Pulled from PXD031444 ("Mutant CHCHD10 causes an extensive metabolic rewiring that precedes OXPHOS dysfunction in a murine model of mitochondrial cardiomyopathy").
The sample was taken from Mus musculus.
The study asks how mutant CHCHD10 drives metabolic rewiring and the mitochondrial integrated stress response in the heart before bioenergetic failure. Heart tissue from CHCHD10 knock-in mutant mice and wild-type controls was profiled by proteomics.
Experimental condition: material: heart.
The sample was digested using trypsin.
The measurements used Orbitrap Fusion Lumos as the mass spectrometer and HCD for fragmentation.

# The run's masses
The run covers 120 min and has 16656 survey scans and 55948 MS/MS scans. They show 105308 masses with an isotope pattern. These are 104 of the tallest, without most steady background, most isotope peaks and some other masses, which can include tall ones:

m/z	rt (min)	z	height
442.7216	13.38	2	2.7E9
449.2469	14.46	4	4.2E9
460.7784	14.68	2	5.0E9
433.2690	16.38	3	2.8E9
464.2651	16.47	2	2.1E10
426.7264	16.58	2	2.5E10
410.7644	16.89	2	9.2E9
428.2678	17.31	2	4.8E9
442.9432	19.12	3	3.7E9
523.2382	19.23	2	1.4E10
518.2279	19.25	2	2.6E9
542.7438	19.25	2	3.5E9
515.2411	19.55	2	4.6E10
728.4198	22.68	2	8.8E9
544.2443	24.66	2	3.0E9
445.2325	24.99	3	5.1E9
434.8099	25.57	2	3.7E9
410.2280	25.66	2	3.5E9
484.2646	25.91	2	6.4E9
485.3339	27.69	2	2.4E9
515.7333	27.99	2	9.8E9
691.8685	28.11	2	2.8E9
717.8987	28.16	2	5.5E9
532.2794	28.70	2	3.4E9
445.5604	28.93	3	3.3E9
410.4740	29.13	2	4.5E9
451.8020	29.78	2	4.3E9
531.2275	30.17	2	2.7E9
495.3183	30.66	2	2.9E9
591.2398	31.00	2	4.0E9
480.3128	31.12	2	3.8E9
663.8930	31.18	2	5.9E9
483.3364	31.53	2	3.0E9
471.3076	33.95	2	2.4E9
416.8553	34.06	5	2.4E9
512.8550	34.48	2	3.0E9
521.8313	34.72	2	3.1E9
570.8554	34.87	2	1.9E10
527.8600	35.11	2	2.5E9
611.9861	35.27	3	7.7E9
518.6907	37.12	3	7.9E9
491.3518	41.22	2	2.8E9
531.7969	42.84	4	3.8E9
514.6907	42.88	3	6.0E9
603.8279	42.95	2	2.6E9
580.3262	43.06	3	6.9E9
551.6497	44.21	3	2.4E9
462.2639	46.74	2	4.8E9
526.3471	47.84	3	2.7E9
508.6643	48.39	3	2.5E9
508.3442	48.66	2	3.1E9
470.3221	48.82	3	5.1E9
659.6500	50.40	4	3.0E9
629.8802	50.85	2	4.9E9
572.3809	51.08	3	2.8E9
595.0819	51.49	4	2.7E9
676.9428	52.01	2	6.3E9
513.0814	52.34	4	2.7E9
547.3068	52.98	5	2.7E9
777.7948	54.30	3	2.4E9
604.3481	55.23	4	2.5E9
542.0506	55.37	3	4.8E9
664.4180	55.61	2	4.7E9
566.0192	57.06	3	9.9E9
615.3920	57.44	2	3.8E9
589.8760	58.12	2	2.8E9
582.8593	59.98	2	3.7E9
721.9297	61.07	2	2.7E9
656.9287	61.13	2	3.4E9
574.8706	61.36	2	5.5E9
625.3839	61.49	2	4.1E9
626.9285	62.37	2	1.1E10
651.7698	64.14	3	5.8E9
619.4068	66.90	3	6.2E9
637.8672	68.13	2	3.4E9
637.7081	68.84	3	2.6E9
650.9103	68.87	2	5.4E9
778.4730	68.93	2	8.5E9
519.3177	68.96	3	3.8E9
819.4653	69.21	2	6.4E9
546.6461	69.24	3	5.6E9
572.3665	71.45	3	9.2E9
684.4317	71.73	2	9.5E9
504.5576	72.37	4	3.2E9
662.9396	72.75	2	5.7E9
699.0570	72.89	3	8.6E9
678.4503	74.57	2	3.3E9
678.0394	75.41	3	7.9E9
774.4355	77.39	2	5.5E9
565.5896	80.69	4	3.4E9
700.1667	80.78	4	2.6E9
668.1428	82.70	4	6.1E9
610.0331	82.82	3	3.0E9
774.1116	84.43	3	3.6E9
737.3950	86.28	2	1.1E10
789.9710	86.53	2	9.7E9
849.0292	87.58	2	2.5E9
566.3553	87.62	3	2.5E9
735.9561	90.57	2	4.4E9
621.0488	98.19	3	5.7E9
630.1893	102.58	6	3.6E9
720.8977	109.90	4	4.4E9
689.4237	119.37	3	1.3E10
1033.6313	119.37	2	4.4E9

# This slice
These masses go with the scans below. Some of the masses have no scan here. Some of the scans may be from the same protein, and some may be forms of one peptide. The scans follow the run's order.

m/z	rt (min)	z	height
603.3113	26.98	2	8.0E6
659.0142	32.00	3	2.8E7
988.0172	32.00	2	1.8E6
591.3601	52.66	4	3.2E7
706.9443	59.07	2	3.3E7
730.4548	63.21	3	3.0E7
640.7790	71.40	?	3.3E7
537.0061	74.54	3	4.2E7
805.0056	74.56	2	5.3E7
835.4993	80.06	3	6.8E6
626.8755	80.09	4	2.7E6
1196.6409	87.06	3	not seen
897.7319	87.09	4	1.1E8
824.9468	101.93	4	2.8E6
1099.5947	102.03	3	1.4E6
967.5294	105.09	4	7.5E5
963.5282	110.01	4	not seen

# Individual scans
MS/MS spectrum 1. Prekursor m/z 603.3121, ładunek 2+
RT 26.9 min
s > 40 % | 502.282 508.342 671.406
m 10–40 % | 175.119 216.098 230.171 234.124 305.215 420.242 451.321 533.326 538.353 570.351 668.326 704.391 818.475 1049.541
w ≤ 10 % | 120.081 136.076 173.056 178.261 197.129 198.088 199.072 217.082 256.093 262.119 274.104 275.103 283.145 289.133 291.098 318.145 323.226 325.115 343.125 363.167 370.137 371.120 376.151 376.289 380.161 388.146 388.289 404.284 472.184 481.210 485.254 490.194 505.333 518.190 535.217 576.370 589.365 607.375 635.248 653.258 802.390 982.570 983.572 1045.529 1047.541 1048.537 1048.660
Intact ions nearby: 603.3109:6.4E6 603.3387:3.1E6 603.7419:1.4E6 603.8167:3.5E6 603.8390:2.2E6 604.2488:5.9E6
First choice: GDTNFYGK(tmtpro) (0.99)
Fragment annotation: imm. F (120.081) | imm. Y (136.076) | b2 (173.056) | b3-H2O (256.093) | b3 (274.104) | intact tag (305.215) | int(TNF) (363.167) | b4-H2O (370.137) | b4-NH3 (371.120) | b4 (388.146) | y1 (451.321) | y2 (508.342) | b5-NH3 (518.190) | b5 (535.217) | y3 (671.406) | y4 (818.475)

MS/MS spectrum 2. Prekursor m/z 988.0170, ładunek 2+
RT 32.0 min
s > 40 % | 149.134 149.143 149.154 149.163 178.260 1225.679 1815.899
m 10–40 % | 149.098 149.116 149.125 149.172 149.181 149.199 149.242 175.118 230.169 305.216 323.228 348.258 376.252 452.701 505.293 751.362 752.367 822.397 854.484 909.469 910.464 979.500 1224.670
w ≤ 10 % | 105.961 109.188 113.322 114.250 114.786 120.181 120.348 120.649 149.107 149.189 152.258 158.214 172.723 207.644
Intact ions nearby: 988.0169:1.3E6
First choice: (tmtpro)-AEMDAAVESC(cam)K(tmtpro)R (0.99)
Fragment annotation: y1 (175.118) | intact tag (305.216) | a1 (348.258) | b1 (376.252) | b2 (505.293) | b4 (751.362) | b5 (822.397) | y4 (854.484) | parent-NH3++ (979.500) | y8 (1224.670) | y8 M+1 (1225.679)

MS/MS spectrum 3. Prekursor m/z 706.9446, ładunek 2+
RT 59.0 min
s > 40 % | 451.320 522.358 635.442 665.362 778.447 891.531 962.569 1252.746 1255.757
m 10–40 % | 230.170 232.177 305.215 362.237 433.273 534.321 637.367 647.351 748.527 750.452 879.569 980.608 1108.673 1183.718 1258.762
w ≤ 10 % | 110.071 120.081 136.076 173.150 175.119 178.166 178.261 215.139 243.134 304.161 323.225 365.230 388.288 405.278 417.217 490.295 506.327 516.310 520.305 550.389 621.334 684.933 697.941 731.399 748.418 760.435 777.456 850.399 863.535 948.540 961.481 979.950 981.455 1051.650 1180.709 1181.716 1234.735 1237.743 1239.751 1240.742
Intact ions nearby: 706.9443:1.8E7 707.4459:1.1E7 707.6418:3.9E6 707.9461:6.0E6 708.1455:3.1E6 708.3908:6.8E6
First choice: (tmtpro)-GATMLLAK(tmtpro) (0.99)
Fragment annotation: intact tag (305.215) | b1 (362.237) | a2 (405.278) | int(ATML) (417.217) | b2 (433.273) | y1 (451.320) | a3 (506.327) | b3-H2O (516.310) | y2 (522.358) | b3 (534.321) | y3 (635.442) | a4 (637.367) | b4-H2O (647.351) | b4 (665.362) | parent-H2O++ (697.941) | y4 (748.527) | a5 (750.452) | b5-H2O (760.435) | b5 (778.447) | a6 (863.535) | y5 (879.569) | b6 (891.531) | b7 (962.569) | y6 (980.608) | y7 (1051.650)

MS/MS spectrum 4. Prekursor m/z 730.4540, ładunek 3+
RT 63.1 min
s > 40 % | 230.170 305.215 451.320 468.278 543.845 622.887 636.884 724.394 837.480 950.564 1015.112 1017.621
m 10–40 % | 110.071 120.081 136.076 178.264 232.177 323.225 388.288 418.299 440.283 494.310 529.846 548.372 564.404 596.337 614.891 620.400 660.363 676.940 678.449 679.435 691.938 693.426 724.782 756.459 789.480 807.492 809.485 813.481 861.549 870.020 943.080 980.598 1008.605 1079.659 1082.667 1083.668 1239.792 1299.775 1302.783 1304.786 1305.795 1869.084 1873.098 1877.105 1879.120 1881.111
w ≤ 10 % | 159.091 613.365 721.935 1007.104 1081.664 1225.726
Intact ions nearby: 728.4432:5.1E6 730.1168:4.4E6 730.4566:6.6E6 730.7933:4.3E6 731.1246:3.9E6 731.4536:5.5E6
First choice: (tmtpro)-YQQLIK(tmtpro)ENLK(tmtpro) (0.99)
Fragment annotation: imm. Y (136.076) | intact tag (305.215) | a1 (440.283) | y1 (451.320) | b1 (468.278) | y2 (564.404) | b2 (596.337) | y5++ (620.400) | y6++ (676.940) | y3 (678.449) | b6++ (691.938) | b3 (724.394) | parent-NH3+++ (724.782) | b7++ (756.459) | y4-H2O (789.480) | y4 (807.492) | a4 (809.485) | b8++ (813.481) | b4 (837.480) | y9++ (861.549) | b9++ (870.020) | b5 (950.564) | y5 (1239.792)

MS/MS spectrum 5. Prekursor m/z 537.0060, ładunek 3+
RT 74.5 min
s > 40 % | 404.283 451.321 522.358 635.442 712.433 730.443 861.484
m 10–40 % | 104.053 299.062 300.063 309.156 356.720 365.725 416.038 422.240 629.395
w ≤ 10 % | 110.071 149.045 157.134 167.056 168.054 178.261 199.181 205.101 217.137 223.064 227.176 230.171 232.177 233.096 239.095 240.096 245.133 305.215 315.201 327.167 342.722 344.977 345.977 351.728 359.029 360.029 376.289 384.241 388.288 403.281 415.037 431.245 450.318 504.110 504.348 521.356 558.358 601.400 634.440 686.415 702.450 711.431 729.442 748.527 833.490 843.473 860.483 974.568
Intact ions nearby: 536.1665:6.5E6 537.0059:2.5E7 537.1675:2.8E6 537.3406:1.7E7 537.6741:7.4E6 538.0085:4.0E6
Against scan 3, this peptide measures about 196.12 Da heavier. Recurring here: scan 3's y1, y2, y3 and y4. Moved by the same mass: scan 3's b1 to 558.358 (b3 here), b2 to 629.395 (b4 here), b3 to 730.443 (b5 here), b4 to 861.484 (b6 here), b5 to 974.568 (b7 here).
First choice: (tmtpro)-VPGATMLLAK(tmtpro) (0.99)
Fragment annotation: imm. M (104.053) | int(LL-CO) (199.181) | int(TM-CO) (205.101) | int(ML-CO) (217.137) | int(LL) (227.176) | int(TM) (233.096) | int(ML) (245.133) | intact tag (305.215) | int(PGAT) (327.167) | a1 (376.289) | b1 (404.283) | y1 (451.321) | y2-H2O (504.348) | y2 (522.358) | b3 (558.358) | a4 (601.400) | b4 (629.395) | y3 (635.442) | a5 (702.450) | b5-H2O (712.433) | b5 (730.443) | y4 (748.527) | a6 (833.490) | b6-H2O (843.473) | b6 (861.484) | b7 (974.568)

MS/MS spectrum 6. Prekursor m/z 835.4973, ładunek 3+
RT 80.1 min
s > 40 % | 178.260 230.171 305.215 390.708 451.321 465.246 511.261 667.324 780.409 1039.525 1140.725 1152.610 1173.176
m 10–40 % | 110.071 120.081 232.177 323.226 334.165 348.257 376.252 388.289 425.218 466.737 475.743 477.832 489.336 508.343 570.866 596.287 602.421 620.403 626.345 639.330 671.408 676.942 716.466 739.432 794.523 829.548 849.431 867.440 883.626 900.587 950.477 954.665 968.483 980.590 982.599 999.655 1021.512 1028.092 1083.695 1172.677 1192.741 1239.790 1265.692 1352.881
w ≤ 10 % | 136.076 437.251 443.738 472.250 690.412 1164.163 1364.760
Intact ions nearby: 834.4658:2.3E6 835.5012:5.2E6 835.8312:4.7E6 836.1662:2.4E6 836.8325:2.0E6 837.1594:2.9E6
First choice: (tmtpro)-C(cam)MALSTAILVGEAK(tmtpro)K(tmtpro) (0.99)
Fragment annotation: intact tag (305.215) | a1 (437.251) | y1 (451.321) | b1 (465.246) | y3++ (477.832) | y5++ (570.866) | b2 (596.287) | y6++ (620.403) | a3 (639.330) | b3 (667.324) | y7++ (676.942) | int(GEAK(tmtpro)) (690.412) | b4 (780.409) | b5-H2O (849.431) | b5 (867.440) | y2 (883.626) | b6-H2O (950.477) | y3 (954.665) | b6 (968.483) | b7-H2O (1021.512) | b7 (1039.525) | y4 (1083.695) | y5 (1140.725) | b8 (1152.610) | y6 (1239.790) | b9 (1265.692) | y7 (1352.881) | b10 (1364.760)

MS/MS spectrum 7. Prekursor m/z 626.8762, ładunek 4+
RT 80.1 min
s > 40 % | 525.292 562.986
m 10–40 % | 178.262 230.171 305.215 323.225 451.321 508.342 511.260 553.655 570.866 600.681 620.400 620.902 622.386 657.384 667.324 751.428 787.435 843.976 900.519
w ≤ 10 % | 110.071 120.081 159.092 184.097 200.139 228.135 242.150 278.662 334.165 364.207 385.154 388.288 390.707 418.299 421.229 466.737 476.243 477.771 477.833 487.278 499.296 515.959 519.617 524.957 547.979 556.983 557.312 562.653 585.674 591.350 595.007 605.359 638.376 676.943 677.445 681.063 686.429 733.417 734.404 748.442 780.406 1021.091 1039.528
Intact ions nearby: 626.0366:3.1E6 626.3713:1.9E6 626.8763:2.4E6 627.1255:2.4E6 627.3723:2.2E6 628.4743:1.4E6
Same neutral mass as scan 6, in a different charge state and at about the same time. The peaks in common include scan 6's b3, b4, b7, y1, y3++, y5++, y6++ and y7++.
First choice: (tmtpro)-C(cam)MALSTAILVGEAK(tmtpro)K(tmtpro) (0.90)
Fragment annotation: intact tag (305.215) | y1 (451.321) | y3++ (477.833) | y5++ (570.866) | y6++ (620.400) | y6++ M+1 (620.902) | b3 (667.324) | y7++ (676.943) | y7++ M+1 (677.445) | b4 (780.406) | b7 (1039.528)

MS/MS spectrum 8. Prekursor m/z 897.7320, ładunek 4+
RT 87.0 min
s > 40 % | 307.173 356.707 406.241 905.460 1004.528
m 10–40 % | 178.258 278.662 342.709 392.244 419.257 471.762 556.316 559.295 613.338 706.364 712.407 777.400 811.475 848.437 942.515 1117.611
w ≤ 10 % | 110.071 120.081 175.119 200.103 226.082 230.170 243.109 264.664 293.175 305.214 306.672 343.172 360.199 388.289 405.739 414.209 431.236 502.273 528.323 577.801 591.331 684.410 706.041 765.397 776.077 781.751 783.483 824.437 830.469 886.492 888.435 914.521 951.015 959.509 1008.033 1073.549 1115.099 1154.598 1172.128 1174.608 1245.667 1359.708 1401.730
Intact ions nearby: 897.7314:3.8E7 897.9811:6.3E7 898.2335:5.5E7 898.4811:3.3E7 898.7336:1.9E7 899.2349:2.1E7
First choice: (tmtpro)-NHGVVMPDANK(tmtpro)ENTLNQLVGAAFGAAGQR (0.99)
Fragment annotation: imm. H (110.071) | imm. F (120.081) | y1 (175.119) | int(GAA) (200.103) | int(NQ) (243.109) | b2++ (278.662) | intact tag (305.214) | b3++ (307.173) | y3-NH3 (343.172) | b4++ (356.707) | y3 (360.199) | b5++ (406.241) | y4-NH3 (414.209) | b1 (419.257) | y4 (431.236) | b6++ (471.762) | y5 (502.273) | a2 (528.323) | b2 (556.316) | y6 (559.295) | b8++ (577.801) | b11+++ (591.331) | b3 (613.338) | a4 (684.410) | b14+++ (706.041) | y7 (706.364) | b4 (712.407) | y8 (777.400) | b16+++ (781.751) | a5 (783.483) | b5 (811.475) | b17+++ (824.437) | int(PDANK(tmtpro)) (830.469) | y9 (848.437) | b11++ (886.492) | y10-NH3 (888.435) | y10 (905.460) | a6 (914.521) | b6 (942.515) | b12++ (951.015) | y25+++ (959.509) | y11 (1004.528) | b13++ (1008.033) | b15++ (1115.099) | y12 (1117.611) | b8 (1154.598) | b16++ (1172.128) | y13 (1245.667) | y14 (1359.708)

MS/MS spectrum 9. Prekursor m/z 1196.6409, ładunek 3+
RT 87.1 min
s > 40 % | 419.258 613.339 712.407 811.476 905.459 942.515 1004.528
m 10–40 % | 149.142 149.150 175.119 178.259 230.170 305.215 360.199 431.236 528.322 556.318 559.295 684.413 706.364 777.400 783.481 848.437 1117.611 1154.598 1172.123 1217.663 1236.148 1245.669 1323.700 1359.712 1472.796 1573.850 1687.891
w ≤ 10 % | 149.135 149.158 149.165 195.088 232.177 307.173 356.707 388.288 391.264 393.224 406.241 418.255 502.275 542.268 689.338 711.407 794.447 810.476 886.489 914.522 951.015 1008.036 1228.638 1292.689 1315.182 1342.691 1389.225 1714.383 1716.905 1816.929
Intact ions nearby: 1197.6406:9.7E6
Same neutral mass as scan 8, at another charge and at about the same time. Shared peaks include that scan's y7, y8, y9, y10, y11, y12, y13 and y14.
First choice: (tmtpro)-NHGVVMPDANK(tmtpro)ENTLNQLVGAAFGAAGQR (0.99)
Fragment annotation: y1 (175.119) | int(HG) (195.088) | intact tag (305.215) | b3++ (307.173) | b4++ (356.707) | y3 (360.199) | a1 (391.264) | int(HGVV) (393.224) | b5++ (406.241) | b1 (419.258) | y4 (431.236) | y5 (502.275) | a2 (528.322) | y6-NH3 (542.268) | b2 (556.318) | y6 (559.295) | b3 (613.339) | a4 (684.413) | y7-NH3 (689.338) | y7 (706.364) | b4 (712.407) | y8 (777.400) | a5 (783.481) | b5-NH3 (794.447) | b5 (811.476) | y9 (848.437) | b11++ (886.489) | y10 (905.459) | a6 (914.522) | b6 (942.515) | b12++ (951.015) | y11 (1004.528) | b13++ (1008.036) | y12 (1117.611) | b8 (1154.598) | b16++ (1172.123) | y21++ (1217.663) | y13-NH3 (1228.638) | b17++ (1236.148) | y13 (1245.669) | b18++ (1292.689) | y23-NH3++ (1315.182) | y23++ (1323.700) | y14-NH3 (1342.691) | y14 (1359.712) | y24++ (1389.225) | y15 (1472.796) | y16 (1573.850) | y17 (1687.891) | y18 (1816.929)

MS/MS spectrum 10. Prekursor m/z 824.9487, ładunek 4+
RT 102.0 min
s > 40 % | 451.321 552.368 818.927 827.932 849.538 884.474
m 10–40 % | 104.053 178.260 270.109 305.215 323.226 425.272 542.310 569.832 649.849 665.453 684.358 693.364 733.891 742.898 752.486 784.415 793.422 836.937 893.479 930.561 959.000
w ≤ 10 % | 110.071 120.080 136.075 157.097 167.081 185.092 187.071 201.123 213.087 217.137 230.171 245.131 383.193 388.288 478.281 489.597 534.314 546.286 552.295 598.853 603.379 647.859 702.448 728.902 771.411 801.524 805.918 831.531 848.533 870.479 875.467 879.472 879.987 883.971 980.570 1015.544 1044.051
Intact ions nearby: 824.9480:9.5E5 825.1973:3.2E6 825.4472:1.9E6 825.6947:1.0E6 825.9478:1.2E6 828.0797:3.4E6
First choice: (tmtpro)-GLQVVEHAC(cam)SVTSLMLGETMPSITK(tmtpro) (0.99)
Fragment annotation: imm. M (104.053) | imm. H (110.071) | int(PS-CO) (157.097) | int(PS-H2O) (167.081) | int(PS) (185.092) | int(GE) (187.071) | int(VT) (201.123) | int(LM-CO) (217.137) | int(LM) (245.131) | intact tag (305.215) | y5++ (425.272) | y1 (451.321) | b7++ (534.314) | y2 (552.368) | b8++ (569.832) | b3 (603.379) | b9++ (649.849) | y3 (665.453) | b10-H2O++ (684.358) | b10++ (693.364) | b4 (702.448) | b11-H2O++ (733.891) | b11++ (742.898) | y4 (752.486) | b12-H2O++ (784.415) | b12++ (793.422) | b5 (801.524) | b13-H2O++ (827.932) | y5-H2O (831.531) | b13++ (836.937) | y5 (849.538) | b14-H2O++ (884.474) | b14++ (893.479) | b6 (930.561) | b15++ (959.000) | y6 (980.570) | b16++ (1015.544) | b17++ (1044.051)

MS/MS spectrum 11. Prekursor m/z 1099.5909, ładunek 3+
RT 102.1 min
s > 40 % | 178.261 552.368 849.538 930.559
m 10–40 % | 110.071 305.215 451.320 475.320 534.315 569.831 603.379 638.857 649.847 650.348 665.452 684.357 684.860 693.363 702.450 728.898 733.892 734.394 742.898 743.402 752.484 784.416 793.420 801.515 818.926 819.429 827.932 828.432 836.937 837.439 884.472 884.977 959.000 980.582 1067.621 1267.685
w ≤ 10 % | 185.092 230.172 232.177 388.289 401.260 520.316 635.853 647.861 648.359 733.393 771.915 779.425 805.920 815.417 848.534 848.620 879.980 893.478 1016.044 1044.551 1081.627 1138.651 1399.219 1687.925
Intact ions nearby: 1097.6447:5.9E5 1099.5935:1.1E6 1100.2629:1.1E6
Same neutral mass as scan 10, at another charge and at about the same time. Recurring here: scan 10's b14++, b15++, y1, y2, y3, y4, y5 and y6.
First choice: (tmtpro)-GLQVVEHAC(cam)SVTSLMLGETMPSITK(tmtpro) (0.99)
Fragment annotation: imm. H (110.071) | int(PS) (185.092) | intact tag (305.215) | y1 (451.320) | b2 (475.320) | b7++ (534.315) | y2 (552.368) | b8++ (569.831) | b3 (603.379) | b9++ (649.847) | b9++ M+1 (650.348) | y3 (665.452) | b10-H2O++ (684.357) | b10-H2O++ M+1 (684.860) | b10++ (693.363) | b4 (702.450) | b11-H2O++ (733.892) | b11-H2O++ M+1 (734.394) | b11++ (742.898) | b11++ M+1 (743.402) | y4 (752.484) | b12-H2O++ (784.416) | b12++ (793.420) | b5 (801.515) | b13-H2O++ (827.932) | b13-H2O++ M+1 (828.432) | b13++ (836.937) | b13++ M+1 (837.439) | y5 (849.538) | b14-H2O++ (884.472) | b14-H2O++ M+1 (884.977) | b14++ (893.478) | b6 (930.559) | b15++ (959.000) | y6 (980.582) | b7 (1067.621) | y7 (1081.627) | b8 (1138.651) | y9 (1267.685)

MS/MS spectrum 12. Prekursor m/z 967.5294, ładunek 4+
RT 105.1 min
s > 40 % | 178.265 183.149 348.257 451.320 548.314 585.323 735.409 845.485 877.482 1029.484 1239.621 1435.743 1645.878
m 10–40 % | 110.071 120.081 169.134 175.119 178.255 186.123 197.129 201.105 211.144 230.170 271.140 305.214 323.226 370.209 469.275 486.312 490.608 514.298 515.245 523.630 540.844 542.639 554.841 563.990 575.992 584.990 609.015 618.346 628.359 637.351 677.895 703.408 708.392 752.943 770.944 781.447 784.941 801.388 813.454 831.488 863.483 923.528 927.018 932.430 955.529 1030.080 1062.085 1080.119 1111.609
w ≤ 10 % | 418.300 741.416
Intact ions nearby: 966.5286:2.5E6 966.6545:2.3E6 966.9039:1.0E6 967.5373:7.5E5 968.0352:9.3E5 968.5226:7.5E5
First choice: (tmtpro)-K(tmtpro)YAHM(ox)VDVGQVGVNVPIPVPLPMFSFTGSR (0.99)
Fragment annotation: imm. H (110.071) | imm. F (120.081) | int(VP-CO) (169.134) | y1 (175.119) | int(PI-CO) (183.149) | int(VP) (197.129) | int(PI) (211.144) | int(GVN) (271.140) | intact tag (305.214) | int(VGVN) (370.209) | b3++ (486.312) | b7+++ (490.608) | y9++ (515.245) | b8+++ (523.630) | b9+++ (542.639) | b4++ (554.841) | b10+++ (585.323) | b11+++ (618.346) | b5++ (628.359) | b12+++ (637.351) | b6++ (677.895) | b14+++ (708.392) | b7++ (735.409) | b15+++ (741.416) | b8++ (784.941) | y7 (801.388) | b9++ (813.454) | b10++ (877.482) | b11++ (927.018) | y8 (932.430) | b12++ (955.529) | y9 (1029.484) | b14++ (1062.085) | b15++ (1111.609) | y11 (1239.621) | y13 (1435.743) | y15 (1645.878)

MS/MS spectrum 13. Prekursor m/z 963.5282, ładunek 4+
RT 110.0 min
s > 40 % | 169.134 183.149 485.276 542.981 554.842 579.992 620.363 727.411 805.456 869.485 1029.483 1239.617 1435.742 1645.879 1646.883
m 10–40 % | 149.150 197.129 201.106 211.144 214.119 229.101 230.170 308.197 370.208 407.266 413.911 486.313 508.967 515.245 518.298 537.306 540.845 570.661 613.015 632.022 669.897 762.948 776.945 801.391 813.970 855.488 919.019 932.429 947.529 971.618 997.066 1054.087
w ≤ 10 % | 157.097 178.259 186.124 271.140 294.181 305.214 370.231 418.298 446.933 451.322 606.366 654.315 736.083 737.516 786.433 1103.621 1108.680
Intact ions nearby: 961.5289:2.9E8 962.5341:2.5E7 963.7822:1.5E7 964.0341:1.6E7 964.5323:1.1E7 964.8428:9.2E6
Compared with scan 12, this peptide measures about 16.00 Da lighter. Recurring here: scan 12's b4++, y7, y8, y9, y9++, y11, y13 and y15. Moved by the same mass, divided by the ion's charge: that scan's b5++ to 620.363, b6++ to 669.897, b7++ to 727.411, b7+++ to 485.276, b8++ to 776.945.
First choice: (tmtpro)-K(tmtpro)YAHMVDVGQVGVNVPIPVPLPMFSFTGSR (0.99)
Fragment annotation: int(VG) (157.097) | int(VP-CO) (169.134) | int(PI-CO) (183.149) | int(VN-CO) (186.124) | int(VP) (197.129) | int(PM-CO) (201.106) | int(PI) (211.144) | int(VN) (214.119) | int(PM) (229.101) | int(GVN) (271.140) | int(PVP) (294.181) | intact tag (305.214) | int(PIP) (308.197) | int(VGVN) (370.208) | b4+++ (370.231) | int(VPIP) (407.266) | b5+++ (413.911) | b6+++ (446.933) | b7+++ (485.276) | b3++ (486.313) | y9++ (515.245) | b8+++ (518.298) | b9+++ (537.306) | b4++ (554.842) | b10+++ (579.992) | b11+++ (613.015) | b5++ (620.363) | b12+++ (632.022) | y6 (654.315) | b6++ (669.897) | b7++ (727.411) | b15+++ (736.083) | b1 (737.516) | b8++ (776.945) | y7 (801.391) | b9++ (805.456) | b10++ (869.485) | b11++ (919.019) | y8 (932.429) | b12++ (947.529) | b3 (971.618) | b13++ (997.066) | y9 (1029.483) | b14++ (1054.087) | b15++ (1103.621) | b4 (1108.680) | y11 (1239.617) | y13 (1435.742) | y15 (1645.879) | y15 M+1 (1646.883)

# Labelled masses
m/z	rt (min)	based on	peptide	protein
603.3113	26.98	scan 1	GDTNFYGK(tmtpro)	Aldh6a1
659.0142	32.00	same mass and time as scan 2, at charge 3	(tmtpro)-AEMDAAVESC(cam)K(tmtpro)R	Aldh6a1
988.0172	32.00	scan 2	(tmtpro)-AEMDAAVESC(cam)K(tmtpro)R	Aldh6a1
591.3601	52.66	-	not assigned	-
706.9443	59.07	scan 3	(tmtpro)-GATMLLAK(tmtpro)	Aldh6a1
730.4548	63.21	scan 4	(tmtpro)-YQQLIK(tmtpro)ENLK(tmtpro)	Aldh6a1
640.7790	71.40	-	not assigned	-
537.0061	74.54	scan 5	(tmtpro)-VPGATMLLAK(tmtpro)	Aldh6a1
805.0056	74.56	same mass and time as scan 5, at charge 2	(tmtpro)-VPGATMLLAK(tmtpro)	Aldh6a1
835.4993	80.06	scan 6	(tmtpro)-C(cam)MALSTAILVGEAK(tmtpro)K(tmtpro)	Aldh6a1
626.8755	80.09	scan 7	(tmtpro)-C(cam)MALSTAILVGEAK(tmtpro)K(tmtpro)	Aldh6a1
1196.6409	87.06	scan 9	(tmtpro)-NHGVVMPDANK(tmtpro)ENTLNQLVGAAFGAAGQR	Aldh6a1
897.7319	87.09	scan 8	(tmtpro)-NHGVVMPDANK(tmtpro)ENTLNQLVGAAFGAAGQR	Aldh6a1
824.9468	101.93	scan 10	(tmtpro)-GLQVVEHAC(cam)SVTSLMLGETMPSITK(tmtpro)	Aldh6a1
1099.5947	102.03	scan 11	(tmtpro)-GLQVVEHAC(cam)SVTSLMLGETMPSITK(tmtpro)	Aldh6a1
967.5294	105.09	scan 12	(tmtpro)-K(tmtpro)YAHM(ox)VDVGQVGVNVPIPVPLPMFSFTGSR	Aldh6a1
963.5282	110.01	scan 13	(tmtpro)-K(tmtpro)YAHMVDVGQVGVNVPIPVPLPMFSFTGSR	Aldh6a1

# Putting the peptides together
- Scans 1, 2, 3, 4, 5, 6, 7, 8, 9, 10, 11, 12 and 13: 9 peptides of Methylmalonate-semialdehyde/malonate-semialdehyde dehydrogenase [acylating], mitochondrial (Aldh6a1, Q9EQ20). These scans cover residues 77-88, 108-117, 141-165, 214-223, 288-331, 459-488 and 493-500 of its 535 residues.